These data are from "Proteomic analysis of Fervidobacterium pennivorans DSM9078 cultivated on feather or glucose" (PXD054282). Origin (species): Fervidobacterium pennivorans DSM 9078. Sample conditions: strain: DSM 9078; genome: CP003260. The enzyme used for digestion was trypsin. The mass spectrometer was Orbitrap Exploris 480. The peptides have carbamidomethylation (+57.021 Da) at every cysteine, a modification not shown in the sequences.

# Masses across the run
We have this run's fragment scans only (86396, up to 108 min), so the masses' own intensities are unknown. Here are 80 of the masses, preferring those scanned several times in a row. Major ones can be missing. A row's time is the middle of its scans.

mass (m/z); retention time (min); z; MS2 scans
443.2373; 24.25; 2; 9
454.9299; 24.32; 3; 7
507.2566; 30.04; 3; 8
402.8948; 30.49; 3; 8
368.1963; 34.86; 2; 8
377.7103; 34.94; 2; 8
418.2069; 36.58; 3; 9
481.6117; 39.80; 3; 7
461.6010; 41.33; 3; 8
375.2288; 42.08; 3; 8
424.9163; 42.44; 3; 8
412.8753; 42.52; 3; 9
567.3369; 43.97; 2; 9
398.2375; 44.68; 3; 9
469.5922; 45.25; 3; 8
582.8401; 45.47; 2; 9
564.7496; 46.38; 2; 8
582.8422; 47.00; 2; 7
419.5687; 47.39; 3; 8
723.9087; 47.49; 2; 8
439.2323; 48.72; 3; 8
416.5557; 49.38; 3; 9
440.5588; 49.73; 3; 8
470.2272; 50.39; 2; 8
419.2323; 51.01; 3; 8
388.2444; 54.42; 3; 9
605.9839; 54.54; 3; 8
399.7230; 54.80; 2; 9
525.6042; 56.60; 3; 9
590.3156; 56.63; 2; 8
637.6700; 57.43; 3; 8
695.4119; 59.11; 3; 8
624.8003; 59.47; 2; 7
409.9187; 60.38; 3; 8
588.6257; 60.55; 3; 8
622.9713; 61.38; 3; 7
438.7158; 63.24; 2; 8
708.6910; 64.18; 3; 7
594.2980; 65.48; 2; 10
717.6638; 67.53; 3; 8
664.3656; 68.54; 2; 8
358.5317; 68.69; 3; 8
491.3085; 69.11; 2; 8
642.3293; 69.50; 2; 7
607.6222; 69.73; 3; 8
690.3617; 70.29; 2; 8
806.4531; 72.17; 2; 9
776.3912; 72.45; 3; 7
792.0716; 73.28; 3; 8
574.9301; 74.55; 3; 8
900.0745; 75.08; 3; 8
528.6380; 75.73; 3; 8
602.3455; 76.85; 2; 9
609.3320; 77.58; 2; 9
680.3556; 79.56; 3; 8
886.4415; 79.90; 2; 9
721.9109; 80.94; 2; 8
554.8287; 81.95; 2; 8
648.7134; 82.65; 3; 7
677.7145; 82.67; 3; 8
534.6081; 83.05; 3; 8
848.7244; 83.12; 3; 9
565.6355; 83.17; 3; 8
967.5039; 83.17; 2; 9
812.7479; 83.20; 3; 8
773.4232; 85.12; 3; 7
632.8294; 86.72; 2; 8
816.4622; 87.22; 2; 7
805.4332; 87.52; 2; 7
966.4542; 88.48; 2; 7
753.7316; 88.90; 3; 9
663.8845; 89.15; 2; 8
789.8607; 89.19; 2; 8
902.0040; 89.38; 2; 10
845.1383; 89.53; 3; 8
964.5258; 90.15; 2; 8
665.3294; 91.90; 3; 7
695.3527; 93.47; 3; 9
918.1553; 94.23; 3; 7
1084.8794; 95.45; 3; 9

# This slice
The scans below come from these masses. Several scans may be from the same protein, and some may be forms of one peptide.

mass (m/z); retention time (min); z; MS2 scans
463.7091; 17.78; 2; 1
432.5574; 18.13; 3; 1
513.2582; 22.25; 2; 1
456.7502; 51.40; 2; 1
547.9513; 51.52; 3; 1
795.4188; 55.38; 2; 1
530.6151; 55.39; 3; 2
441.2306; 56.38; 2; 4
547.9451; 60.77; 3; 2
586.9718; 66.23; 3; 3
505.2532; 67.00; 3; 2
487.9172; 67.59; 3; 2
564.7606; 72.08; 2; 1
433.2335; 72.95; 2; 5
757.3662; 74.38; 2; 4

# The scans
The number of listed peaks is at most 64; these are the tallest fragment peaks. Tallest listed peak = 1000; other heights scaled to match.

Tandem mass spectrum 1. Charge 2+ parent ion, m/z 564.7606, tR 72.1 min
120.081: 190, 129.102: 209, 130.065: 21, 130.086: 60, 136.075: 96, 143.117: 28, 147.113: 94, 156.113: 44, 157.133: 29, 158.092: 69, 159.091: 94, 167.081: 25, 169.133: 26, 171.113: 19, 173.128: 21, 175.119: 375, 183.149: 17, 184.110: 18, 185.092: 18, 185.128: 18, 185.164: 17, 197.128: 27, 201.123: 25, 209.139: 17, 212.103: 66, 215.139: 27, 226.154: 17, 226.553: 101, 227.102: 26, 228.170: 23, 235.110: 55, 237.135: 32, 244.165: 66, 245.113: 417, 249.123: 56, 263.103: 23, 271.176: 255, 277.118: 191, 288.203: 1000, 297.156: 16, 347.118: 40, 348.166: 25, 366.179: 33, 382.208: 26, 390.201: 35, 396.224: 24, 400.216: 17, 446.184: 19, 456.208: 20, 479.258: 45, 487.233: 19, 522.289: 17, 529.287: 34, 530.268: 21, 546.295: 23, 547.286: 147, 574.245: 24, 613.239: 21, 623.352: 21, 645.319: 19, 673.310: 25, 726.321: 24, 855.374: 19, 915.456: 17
Assignment: WCVAGVPNPE
Conf.: uncertain, 60%
Matched peaks: 245.113 y2, 456.208 y4, 347.118 b2, 446.184 b3, 574.245 b5, 673.310 b6, 227.102 y2-H2O, 645.319 a6, 159.091 Imm-W

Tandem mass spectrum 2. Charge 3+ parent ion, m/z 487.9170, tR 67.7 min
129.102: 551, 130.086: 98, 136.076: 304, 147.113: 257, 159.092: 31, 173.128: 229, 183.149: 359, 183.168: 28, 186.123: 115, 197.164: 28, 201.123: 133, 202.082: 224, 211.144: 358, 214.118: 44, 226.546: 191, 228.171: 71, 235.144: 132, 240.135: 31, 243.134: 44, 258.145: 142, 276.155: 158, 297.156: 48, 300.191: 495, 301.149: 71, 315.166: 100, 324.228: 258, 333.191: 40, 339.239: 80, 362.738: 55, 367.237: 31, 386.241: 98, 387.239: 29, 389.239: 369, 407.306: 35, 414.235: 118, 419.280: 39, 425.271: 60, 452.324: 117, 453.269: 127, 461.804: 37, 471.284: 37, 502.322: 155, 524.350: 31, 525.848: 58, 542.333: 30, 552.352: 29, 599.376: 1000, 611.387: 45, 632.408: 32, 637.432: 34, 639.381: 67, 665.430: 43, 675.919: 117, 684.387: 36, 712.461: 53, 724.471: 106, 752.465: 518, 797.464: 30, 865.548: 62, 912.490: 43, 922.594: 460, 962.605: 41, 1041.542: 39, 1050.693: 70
Assignment: VYGTEDITHLWK
Conf.: probable, 90%
Matched peaks: 147.113 y1, 333.191 y2, 684.387 y5, 797.464 y6, 912.490 y7, 1041.542 y8, 129.102 y1-H2O, 130.086 y1-NH3, 235.144 a2, 136.076 Imm-Y, 159.092 Imm-W

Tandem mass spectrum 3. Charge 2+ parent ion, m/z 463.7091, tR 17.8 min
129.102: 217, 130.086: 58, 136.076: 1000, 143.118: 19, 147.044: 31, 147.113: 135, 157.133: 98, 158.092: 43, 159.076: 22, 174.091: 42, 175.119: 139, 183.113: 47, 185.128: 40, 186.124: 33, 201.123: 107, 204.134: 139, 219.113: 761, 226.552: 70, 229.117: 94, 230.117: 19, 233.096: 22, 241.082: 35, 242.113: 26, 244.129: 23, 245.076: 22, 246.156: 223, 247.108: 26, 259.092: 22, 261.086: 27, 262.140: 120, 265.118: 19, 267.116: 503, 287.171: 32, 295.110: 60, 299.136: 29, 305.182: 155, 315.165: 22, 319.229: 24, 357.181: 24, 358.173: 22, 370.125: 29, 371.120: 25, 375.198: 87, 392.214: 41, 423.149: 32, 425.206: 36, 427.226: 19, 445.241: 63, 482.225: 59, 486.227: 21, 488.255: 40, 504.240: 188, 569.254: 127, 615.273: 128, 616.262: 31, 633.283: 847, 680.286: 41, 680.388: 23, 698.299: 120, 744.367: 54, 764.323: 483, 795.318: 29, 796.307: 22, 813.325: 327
Assignment: IDESGYDK
Conf.: secure, 99%
Matched peaks: 147.113 y1, 262.140 y2, 425.206 y3, 482.225 y4, 569.254 y5, 698.299 y6, 813.325 y7, 229.117 b2, 129.102 y1-H2O, 130.086 y1-NH3, 244.129 y2-H2O, 680.286 y6-H2O, 795.318 y7-H2O, 796.307 y7-NH3, 201.123 a2, 423.149 int(SGYD), 136.076 Imm-Y

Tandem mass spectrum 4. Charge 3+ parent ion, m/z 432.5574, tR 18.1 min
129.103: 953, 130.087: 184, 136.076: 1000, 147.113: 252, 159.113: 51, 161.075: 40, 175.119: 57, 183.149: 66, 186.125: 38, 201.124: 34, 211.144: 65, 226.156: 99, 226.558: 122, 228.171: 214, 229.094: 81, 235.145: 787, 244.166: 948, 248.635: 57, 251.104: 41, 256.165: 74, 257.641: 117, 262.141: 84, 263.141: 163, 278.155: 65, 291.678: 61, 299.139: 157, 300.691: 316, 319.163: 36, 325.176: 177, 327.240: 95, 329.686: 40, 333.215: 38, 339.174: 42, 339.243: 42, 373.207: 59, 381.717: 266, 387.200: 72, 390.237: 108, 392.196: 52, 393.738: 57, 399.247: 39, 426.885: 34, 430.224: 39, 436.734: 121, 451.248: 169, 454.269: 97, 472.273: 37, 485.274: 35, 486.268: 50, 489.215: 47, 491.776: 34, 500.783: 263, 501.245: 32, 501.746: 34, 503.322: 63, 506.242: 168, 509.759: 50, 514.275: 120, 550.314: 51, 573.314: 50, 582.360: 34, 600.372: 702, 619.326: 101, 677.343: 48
Assignment: NRKDYLNNMK
Conf.: secure, 99%
Matched peaks: 147.113 y1, 278.155 y2, 392.196 y3, 506.242 y4, 619.326 y5, 399.247 b3, 514.275 b4, 257.641 b4 2+, 677.343 b5, 339.174 b5 2+, 509.759 b8 2+, 129.103 y1-H2O, 130.087 y1-NH3, 489.215 y4-NH3, 248.635 b4-H2O 2+, 387.200 b6-NH3 2+, 501.245 b8-NH3 2+, 426.885 precursor-NH3 3+, 136.076 Imm-Y, 501.746 b8-NH3 2+ isotope

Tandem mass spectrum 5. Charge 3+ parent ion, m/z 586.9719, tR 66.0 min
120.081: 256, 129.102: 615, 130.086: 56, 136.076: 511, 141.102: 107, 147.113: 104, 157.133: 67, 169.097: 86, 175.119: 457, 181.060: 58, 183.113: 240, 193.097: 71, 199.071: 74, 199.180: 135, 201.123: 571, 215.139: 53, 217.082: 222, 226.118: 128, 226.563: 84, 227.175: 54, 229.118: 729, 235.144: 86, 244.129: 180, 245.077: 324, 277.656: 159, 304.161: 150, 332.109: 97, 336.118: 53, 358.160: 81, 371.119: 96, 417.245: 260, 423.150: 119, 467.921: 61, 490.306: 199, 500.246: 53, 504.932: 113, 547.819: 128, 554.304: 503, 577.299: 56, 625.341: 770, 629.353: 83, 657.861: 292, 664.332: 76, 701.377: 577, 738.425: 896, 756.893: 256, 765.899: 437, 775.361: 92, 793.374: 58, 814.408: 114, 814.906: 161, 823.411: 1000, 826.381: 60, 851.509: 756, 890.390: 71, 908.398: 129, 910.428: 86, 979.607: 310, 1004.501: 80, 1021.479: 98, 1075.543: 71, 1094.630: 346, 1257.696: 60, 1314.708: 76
Against scan 3, the neutral mass is about 832.49 Da heavier. Recurring here: that scan's b2. Shifted by that mass: scan 3's y1 to 979.607 (y8 here), y2 to 1094.630 (y9 here), y3 to 1257.696 (y10 here), y4 to 1314.708 (y11 here).
Assignment: IDESGYDKLLAHLER
Conf.: secure, 99%
Matched peaks: 175.119 y1, 304.161 y2, 417.245 y3, 554.304 y4, 277.656 y4 2+, 625.341 y5, 738.425 y6, 851.509 y7, 979.607 y8, 490.306 y8 2+, 1094.630 y9, 547.819 y9 2+, 1257.696 y10, 629.353 y10 2+, 1314.708 y11, 657.861 y11 2+, 701.377 y12 2+, 467.921 y12 3+, 765.899 y13 2+, 823.411 y14 2+, 229.118 b2, 358.160 b3, 908.398 b8, 1021.479 b9, 756.893 y13-H2O 2+, 814.408 y14-H2O 2+, 814.906 y14-NH3 2+, 890.390 b8-H2O, 201.123 a2, 199.071 int(ES-H2O), 199.180 int(LL-CO), 217.082 int(ES), 227.175 int(LL), 244.129 int(DK), 245.077 int(DE), 332.109 int(DES), 336.118 int(GYD), 423.150 int(SGYD), 136.076 Imm-Y

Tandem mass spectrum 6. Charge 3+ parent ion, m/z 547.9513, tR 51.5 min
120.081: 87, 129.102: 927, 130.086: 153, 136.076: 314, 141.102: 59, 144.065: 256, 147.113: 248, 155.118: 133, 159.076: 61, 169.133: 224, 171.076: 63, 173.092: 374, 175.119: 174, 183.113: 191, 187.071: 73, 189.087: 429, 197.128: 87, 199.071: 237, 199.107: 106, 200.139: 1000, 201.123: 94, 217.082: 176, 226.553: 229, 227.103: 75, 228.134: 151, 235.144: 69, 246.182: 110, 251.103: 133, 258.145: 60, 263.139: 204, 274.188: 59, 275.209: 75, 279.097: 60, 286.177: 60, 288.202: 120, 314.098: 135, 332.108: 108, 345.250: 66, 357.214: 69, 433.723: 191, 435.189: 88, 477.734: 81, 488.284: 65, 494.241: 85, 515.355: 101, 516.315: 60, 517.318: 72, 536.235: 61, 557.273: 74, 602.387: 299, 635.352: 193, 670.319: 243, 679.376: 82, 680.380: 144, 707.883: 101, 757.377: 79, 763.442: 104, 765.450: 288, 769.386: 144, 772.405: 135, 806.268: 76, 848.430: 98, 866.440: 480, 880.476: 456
Assignment: KDYLNNMKFEALR
Conf.: probable, 90%
Matched peaks: 175.119 y1, 288.202 y2, 488.284 y4, 635.352 y5, 763.442 y6, 757.377 y12 2+, 227.103 b2-NH3, 120.081 Imm-F, 136.076 Imm-Y

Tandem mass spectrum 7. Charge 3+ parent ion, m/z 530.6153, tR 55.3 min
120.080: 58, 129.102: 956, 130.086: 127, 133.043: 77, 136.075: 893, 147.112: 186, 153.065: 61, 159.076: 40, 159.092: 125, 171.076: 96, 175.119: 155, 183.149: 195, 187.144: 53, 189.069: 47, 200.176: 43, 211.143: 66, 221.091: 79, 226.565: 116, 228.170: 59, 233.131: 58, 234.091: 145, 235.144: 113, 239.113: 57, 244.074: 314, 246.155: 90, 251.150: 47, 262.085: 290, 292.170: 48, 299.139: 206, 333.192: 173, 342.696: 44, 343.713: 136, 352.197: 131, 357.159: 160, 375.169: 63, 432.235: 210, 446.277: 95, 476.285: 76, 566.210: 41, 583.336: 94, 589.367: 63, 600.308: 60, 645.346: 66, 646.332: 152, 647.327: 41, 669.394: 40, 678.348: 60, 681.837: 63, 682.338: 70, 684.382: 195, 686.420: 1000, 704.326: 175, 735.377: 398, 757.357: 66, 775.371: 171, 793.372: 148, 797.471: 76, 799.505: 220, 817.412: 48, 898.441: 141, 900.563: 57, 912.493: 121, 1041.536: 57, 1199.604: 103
Relative to scan 2, this peptide measures about 128.09 Da heavier. The peaks in common include scan 2's y1, y2, y5, y6, y7 and y8.
Assignment: KVYGTEDITHLWK
Conf.: secure, 99%
Matched peaks: 147.112 y1, 333.192 y2, 446.277 y3, 583.336 y4, 292.170 y4 2+, 684.382 y5, 342.696 y5 2+, 797.471 y6, 912.493 y7, 1041.536 y8, 1199.604 y10, 600.308 y10 2+, 681.837 y11 2+, 228.170 b2, 678.348 b6, 793.372 b7, 129.102 y1-H2O, 130.086 y1-NH3, 211.143 b2-NH3, 775.371 b7-H2O, 200.176 a2, 352.197 int(ITH), 136.075 Imm-Y, 159.092 Imm-W, 682.338 y11 2+ isotope
Probable second peptide in the scan: CTLPLTSIR (2+, m/z 530.79): 175.119 y1, 262.085 b2, 375.169 b3, 476.285 y4, 589.367 y5, 686.420 y6, 799.505 y7

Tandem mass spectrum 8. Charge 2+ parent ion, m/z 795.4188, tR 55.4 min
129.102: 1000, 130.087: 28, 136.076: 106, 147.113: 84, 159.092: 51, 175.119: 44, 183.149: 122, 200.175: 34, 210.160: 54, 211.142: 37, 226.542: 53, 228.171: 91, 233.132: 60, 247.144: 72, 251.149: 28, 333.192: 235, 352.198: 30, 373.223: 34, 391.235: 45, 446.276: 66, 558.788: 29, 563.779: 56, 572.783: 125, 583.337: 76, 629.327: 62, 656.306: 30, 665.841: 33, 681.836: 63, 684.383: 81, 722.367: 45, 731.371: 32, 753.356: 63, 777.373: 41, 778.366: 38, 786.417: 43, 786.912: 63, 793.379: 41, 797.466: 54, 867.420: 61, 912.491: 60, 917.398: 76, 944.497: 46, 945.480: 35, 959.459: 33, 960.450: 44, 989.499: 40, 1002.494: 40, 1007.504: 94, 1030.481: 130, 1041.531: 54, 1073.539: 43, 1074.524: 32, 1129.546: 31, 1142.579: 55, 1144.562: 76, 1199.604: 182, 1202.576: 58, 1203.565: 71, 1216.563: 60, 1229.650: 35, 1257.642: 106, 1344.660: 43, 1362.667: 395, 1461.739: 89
The same neutral mass as scan 7, in a different charge state and at about the same time. The peaks in common include scan 7's y3, y4, y5, y6, y7, y8, y10 and y11 2+.
Assignment: KVYGTEDITHLWK
Conf.: secure, 99%
Matched peaks: 147.113 y1, 333.192 y2, 446.276 y3, 583.337 y4, 684.383 y5, 797.466 y6, 912.491 y7, 1041.531 y8, 1142.579 y9, 1199.604 y10, 1362.667 y11, 681.836 y11 2+, 1461.739 y12, 731.371 y12 2+, 228.171 b2, 391.235 b3, 793.379 b7, 1007.504 b9, 1144.562 b10, 572.783 b10 2+, 1257.642 b11, 629.327 b11 2+, 722.367 b12 2+, 129.102 y1-H2O, 130.087 y1-NH3, 1344.660 y11-H2O, 210.160 b2-H2O, 211.142 b2-NH3, 373.223 b3-H2O, 989.499 b9-H2O, 563.779 b10-H2O 2+, 200.175 a2, 1229.650 a11, 786.417 precursor-H2O 2+, 786.912 precursor-NH3 2+, 251.149 int(HL), 352.198 int(ITH), 136.076 Imm-Y, 159.092 Imm-W

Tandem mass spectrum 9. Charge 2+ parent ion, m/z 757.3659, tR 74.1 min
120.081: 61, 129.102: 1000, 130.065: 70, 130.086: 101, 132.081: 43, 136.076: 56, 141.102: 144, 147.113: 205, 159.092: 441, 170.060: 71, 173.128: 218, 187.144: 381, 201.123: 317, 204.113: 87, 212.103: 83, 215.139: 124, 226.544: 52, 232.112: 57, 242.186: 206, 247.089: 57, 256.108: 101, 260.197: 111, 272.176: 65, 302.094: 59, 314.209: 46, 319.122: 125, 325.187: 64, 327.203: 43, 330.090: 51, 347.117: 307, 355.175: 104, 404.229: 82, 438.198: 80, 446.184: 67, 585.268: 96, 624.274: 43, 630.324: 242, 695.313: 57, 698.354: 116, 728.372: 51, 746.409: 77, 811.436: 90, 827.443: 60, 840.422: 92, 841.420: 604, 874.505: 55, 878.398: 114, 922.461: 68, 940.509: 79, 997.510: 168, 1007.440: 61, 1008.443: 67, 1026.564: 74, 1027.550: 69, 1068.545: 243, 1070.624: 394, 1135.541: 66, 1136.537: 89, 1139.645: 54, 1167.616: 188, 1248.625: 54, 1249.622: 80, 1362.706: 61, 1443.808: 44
Assignment: WCVAGVPNPEWAK
Conf.: secure, 99%
Matched peaks: 147.113 y1, 404.229 y3, 630.324 y5, 841.420 y7, 997.510 y9, 1068.545 y10, 1167.616 y11, 347.117 b2, 446.184 b3, 129.102 y1-H2O, 130.086 y1-NH3, 201.123 y2-NH3, 319.122 a2, 325.187 int(AGVP), 327.203 int(VAGV), 438.198 int(PNPE), 624.274 int(PNPEW), 695.313 int(PNPEWA), 159.092 Imm-W
Probable second peptide in the scan: TLMETTEVILKEPENYEAR (3+, m/z 756.05): 215.139 b2, 878.398 y7, 1007.440 y8, 1135.541 y9, 1248.625 y10

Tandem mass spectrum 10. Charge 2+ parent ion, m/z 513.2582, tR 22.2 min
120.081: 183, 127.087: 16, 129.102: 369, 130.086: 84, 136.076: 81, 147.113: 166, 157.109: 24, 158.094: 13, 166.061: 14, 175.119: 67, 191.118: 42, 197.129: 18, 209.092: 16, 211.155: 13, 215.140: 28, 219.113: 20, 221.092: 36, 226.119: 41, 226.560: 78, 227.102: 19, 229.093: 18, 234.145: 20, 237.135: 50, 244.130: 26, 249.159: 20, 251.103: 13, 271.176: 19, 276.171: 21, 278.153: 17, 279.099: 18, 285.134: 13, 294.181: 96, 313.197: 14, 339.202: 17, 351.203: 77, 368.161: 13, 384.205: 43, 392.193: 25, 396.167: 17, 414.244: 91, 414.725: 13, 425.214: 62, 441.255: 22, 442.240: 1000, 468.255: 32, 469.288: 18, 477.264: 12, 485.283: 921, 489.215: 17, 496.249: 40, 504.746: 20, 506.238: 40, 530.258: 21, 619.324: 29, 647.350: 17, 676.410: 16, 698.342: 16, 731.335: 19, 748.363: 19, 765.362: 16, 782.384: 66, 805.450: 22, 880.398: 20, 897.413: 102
Against scan 4, the neutral mass is about 270.15 Da lighter. Recurring here: scan 4's y1, y2, y3, y4 and y5. Shifted by that mass: that scan's b4 to 244.130 (b2 here).
Assignment: KDYLNNMK
Conf.: secure, 99%
Matched peaks: 147.113 y1, 278.153 y2, 392.193 y3, 506.238 y4, 619.324 y5, 782.384 y6, 897.413 y7, 244.130 b2, 748.363 b6, 129.102 y1-H2O, 130.086 y1-NH3, 489.215 y4-NH3, 765.362 y6-NH3, 226.119 b2-H2O, 227.102 b2-NH3, 731.335 b6-NH3, 504.746 precursor-NH3 2+, 136.076 Imm-Y

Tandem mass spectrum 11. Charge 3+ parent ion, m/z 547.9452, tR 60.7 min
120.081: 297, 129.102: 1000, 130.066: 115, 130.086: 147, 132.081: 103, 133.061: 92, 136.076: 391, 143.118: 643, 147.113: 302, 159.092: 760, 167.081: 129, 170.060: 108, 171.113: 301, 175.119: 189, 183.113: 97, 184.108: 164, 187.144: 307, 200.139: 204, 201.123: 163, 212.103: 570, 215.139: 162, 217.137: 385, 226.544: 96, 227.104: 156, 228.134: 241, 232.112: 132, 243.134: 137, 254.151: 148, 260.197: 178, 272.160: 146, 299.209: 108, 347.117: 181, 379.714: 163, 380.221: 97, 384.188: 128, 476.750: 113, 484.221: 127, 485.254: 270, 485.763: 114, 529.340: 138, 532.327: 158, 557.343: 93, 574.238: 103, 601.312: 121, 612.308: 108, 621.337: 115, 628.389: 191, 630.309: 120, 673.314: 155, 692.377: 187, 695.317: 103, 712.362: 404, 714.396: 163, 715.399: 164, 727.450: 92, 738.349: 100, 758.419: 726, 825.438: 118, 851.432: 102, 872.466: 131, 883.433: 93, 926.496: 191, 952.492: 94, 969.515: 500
Compared with scan 9, the neutral mass is about 128.10 Da heavier. The peaks in common include scan 9's b2 and y1. Shifted by that mass: scan 9's y3 to 532.327 (y4 here), y5 to 758.419 (y6 here), y7 to 969.515 (y8 here).
Assignment: WCVAGVPNPEWAKK
Conf.: secure, 99%
Matched peaks: 147.113 y1, 532.327 y4, 758.419 y6, 379.714 y6 2+, 872.466 y7, 969.515 y8, 347.117 b2, 574.238 b5, 673.314 b6, 129.102 y1-H2O, 130.086 y1-NH3, 952.492 y8-NH3, 476.750 y8-NH3 2+, 228.134 int(VAG), 254.151 int(GVP), 484.221 int(PEWA), 695.317 int(PNPEWA), 159.092 Imm-W

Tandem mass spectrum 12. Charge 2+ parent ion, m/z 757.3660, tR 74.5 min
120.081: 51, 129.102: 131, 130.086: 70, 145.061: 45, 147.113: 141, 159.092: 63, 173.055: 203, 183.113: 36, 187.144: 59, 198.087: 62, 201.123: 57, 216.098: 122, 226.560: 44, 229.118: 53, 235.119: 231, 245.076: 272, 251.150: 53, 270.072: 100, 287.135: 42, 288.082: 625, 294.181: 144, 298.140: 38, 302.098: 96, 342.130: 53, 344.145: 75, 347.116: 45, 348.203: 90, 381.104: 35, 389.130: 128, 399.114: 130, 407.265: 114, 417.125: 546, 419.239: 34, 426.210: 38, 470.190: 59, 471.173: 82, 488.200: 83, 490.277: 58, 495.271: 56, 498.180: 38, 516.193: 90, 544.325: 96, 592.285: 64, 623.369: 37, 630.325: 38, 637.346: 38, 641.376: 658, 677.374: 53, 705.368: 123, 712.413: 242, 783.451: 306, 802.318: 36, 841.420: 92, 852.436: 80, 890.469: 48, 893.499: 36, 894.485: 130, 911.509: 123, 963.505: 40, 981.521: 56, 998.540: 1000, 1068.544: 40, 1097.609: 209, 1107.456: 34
Same precursor as scan 9 and at about the same time. Shared peaks include scan 9's b2, y1, y5, y7 and y10.
Assignment: WCVAGVPNPEWAK
Conf.: probable, 90%
Matched peaks: 147.113 y1, 630.325 y5, 841.420 y7, 1068.544 y10, 347.116 b2, 129.102 y1-H2O, 130.086 y1-NH3, 201.123 y2-NH3, 159.092 Imm-W

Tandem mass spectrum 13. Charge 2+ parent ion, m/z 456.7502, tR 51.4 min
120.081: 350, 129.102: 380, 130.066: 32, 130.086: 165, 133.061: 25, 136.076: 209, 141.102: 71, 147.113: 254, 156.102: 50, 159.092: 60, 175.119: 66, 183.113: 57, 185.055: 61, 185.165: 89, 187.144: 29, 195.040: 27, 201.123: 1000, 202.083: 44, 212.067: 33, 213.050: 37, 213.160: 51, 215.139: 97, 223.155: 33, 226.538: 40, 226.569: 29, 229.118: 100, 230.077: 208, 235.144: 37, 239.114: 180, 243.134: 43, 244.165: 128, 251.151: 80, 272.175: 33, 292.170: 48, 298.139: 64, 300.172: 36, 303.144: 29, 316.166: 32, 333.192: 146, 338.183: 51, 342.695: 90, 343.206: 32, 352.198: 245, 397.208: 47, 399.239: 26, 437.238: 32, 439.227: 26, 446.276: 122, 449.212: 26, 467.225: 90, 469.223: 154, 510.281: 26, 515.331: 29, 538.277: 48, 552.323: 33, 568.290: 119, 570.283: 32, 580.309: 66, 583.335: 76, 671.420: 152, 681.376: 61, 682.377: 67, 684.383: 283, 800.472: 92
Against scan 2, the neutral mass is about 549.24 Da lighter. Recurring here: that scan's y1, y2 and y5.
Assignment: DITHLWK
Conf.: secure, 99%
Matched peaks: 147.113 y1, 333.192 y2, 446.276 y3, 583.335 y4, 292.170 y4 2+, 684.383 y5, 342.695 y5 2+, 399.239 y6 2+, 229.118 b2, 467.225 b4, 580.309 b5, 129.102 y1-H2O, 130.086 y1-NH3, 316.166 y2-NH3, 449.212 b4-H2O, 201.123 a2, 439.227 a4, 352.198 int(ITH), 538.277 int(THLW), 159.092 Imm-W

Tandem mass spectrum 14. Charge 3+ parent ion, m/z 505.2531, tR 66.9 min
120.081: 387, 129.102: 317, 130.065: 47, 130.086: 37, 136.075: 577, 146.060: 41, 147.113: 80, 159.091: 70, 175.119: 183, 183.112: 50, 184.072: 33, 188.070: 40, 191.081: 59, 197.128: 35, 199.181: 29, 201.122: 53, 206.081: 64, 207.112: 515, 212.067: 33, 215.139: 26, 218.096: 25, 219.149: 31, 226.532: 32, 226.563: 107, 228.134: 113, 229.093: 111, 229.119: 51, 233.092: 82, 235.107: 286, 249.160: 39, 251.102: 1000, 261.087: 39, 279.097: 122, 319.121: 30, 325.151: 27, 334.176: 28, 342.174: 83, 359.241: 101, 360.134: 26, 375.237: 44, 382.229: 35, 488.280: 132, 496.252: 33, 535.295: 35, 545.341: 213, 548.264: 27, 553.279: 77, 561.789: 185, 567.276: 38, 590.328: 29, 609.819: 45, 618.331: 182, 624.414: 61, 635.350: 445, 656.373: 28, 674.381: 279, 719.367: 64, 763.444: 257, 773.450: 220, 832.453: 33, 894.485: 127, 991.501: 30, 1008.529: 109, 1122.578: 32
Compared with scan 6, this peptide measures about 128.09 Da lighter. Shared peaks include that scan's y1, y4, y5 and y6.
Assignment: DYLNNMKFEALR
Conf.: secure, 99%
Matched peaks: 175.119 y1, 359.241 y3, 488.280 y4, 635.350 y5, 763.444 y6, 382.229 y6 2+, 894.485 y7, 1008.529 y8, 1122.578 y9, 561.789 y9 2+, 618.331 y10 2+, 279.097 b2, 991.501 y8-NH3, 496.252 y8-NH3 2+, 553.279 y9-NH3 2+, 609.819 y10-NH3 2+, 261.087 b2-H2O, 251.102 a2, 228.134 int(LN), 229.093 int(NN), 342.174 int(LNN), 360.134 int(NNM), 120.081 Imm-F, 136.075 Imm-Y

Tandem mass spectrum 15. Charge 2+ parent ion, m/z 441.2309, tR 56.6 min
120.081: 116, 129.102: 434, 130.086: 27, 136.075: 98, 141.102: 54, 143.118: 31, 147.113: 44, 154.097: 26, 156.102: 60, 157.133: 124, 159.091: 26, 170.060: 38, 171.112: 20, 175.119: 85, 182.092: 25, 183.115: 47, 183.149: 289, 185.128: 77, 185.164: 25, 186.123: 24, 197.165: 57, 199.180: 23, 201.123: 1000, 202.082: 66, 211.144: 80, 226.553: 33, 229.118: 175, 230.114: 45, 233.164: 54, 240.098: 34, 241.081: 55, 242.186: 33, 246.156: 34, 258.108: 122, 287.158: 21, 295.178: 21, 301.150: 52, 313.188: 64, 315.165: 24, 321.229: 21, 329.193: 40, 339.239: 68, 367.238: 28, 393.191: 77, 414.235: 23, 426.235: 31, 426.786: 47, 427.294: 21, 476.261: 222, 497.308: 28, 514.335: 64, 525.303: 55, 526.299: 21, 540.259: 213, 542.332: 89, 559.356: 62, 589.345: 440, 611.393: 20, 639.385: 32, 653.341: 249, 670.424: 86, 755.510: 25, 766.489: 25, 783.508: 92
Assignment: DILFM(+15.99)AR
Conf.: secure, 99%
Matched peaks: 175.119 y1, 246.156 y2, 393.191 y3, 540.259 y4, 653.341 y5, 229.118 b2, 329.193 y3-CH4SO, 476.261 y4-CH4SO, 589.345 y5-CH4SO, 201.123 a2, 120.081 Imm-F

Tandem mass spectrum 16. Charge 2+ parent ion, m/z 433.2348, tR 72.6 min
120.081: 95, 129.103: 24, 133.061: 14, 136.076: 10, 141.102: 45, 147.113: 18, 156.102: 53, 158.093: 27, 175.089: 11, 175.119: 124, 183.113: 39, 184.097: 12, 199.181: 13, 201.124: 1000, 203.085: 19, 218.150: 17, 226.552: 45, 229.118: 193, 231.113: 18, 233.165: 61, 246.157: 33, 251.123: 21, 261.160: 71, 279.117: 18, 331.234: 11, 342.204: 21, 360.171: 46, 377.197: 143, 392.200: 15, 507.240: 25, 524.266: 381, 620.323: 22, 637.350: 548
Relative to scan 15, the neutral mass is about 15.99 Da lighter. Shared peaks include scan 15's b2, y1 and y2. Shifted by that mass: that scan's y3 to 377.197, y4 to 524.266, y5 to 637.350.
Assignment: DILFMAR
Conf.: secure, 99%
Matched peaks: 175.119 y1, 246.157 y2, 377.197 y3, 524.266 y4, 637.350 y5, 229.118 b2, 342.204 b3, 158.093 y1-NH3, 360.171 y3-NH3, 507.240 y4-NH3, 201.124 a2, 175.089 int(MA-CO), 203.085 int(MA), 233.165 int(LF-CO), 251.123 int(FM-CO), 261.160 int(LF), 279.117 int(FM), 392.200 int(LFM), 120.081 Imm-F

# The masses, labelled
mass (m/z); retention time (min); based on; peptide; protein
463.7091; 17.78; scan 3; IDESGYDK; Leucyl aminopeptidase (Aminopeptidase T) (H9UC08)
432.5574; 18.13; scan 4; NRKDYLNNMK; Leucyl aminopeptidase (Aminopeptidase T) (H9UC08)
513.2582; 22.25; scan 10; KDYLNNMK; Leucyl aminopeptidase (Aminopeptidase T) (H9UC08)
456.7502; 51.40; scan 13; DITHLWK; Leucyl aminopeptidase (Aminopeptidase T) (H9UC08)
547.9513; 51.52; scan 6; KDYLNNMKFEALR; Leucyl aminopeptidase (Aminopeptidase T) (H9UC08)
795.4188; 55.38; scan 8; KVYGTEDITHLWK; Leucyl aminopeptidase (Aminopeptidase T) (H9UC08)
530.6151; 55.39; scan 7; KVYGTEDITHLWK; Leucyl aminopeptidase (Aminopeptidase T) (H9UC08)
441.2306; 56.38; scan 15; DILFM(+15.99)AR; Leucyl aminopeptidase (Aminopeptidase T) (H9UC08)
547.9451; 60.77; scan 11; WCVAGVPNPEWAKK; Leucyl aminopeptidase (Aminopeptidase T) (H9UC08)
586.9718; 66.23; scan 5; IDESGYDKLLAHLER; Leucyl aminopeptidase (Aminopeptidase T) (H9UC08)
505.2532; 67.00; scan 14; DYLNNMKFEALR; Leucyl aminopeptidase (Aminopeptidase T) (H9UC08)
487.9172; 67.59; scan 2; VYGTEDITHLWK; Leucyl aminopeptidase (Aminopeptidase T) (H9UC08)
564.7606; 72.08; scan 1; WCVAGVPNPE (uncertain); Leucyl aminopeptidase (Aminopeptidase T) (H9UC08), if the peptide is right
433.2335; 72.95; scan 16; DILFMAR; Leucyl aminopeptidase (Aminopeptidase T) (H9UC08)
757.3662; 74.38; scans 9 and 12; WCVAGVPNPEWAK; Leucyl aminopeptidase (Aminopeptidase T) (H9UC08)

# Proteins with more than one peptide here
- Scans 2, 3, 4, 5, 6, 7, 8, 9, 10, 11, 12, 13, 14, 15 and 16: 12 peptides of Leucyl aminopeptidase (Aminopeptidase T) (Ferpe_0941, H9UC08). These scans cover residues 140-187 and 190-204 of its 398 residues. Scan 1 may belong here too.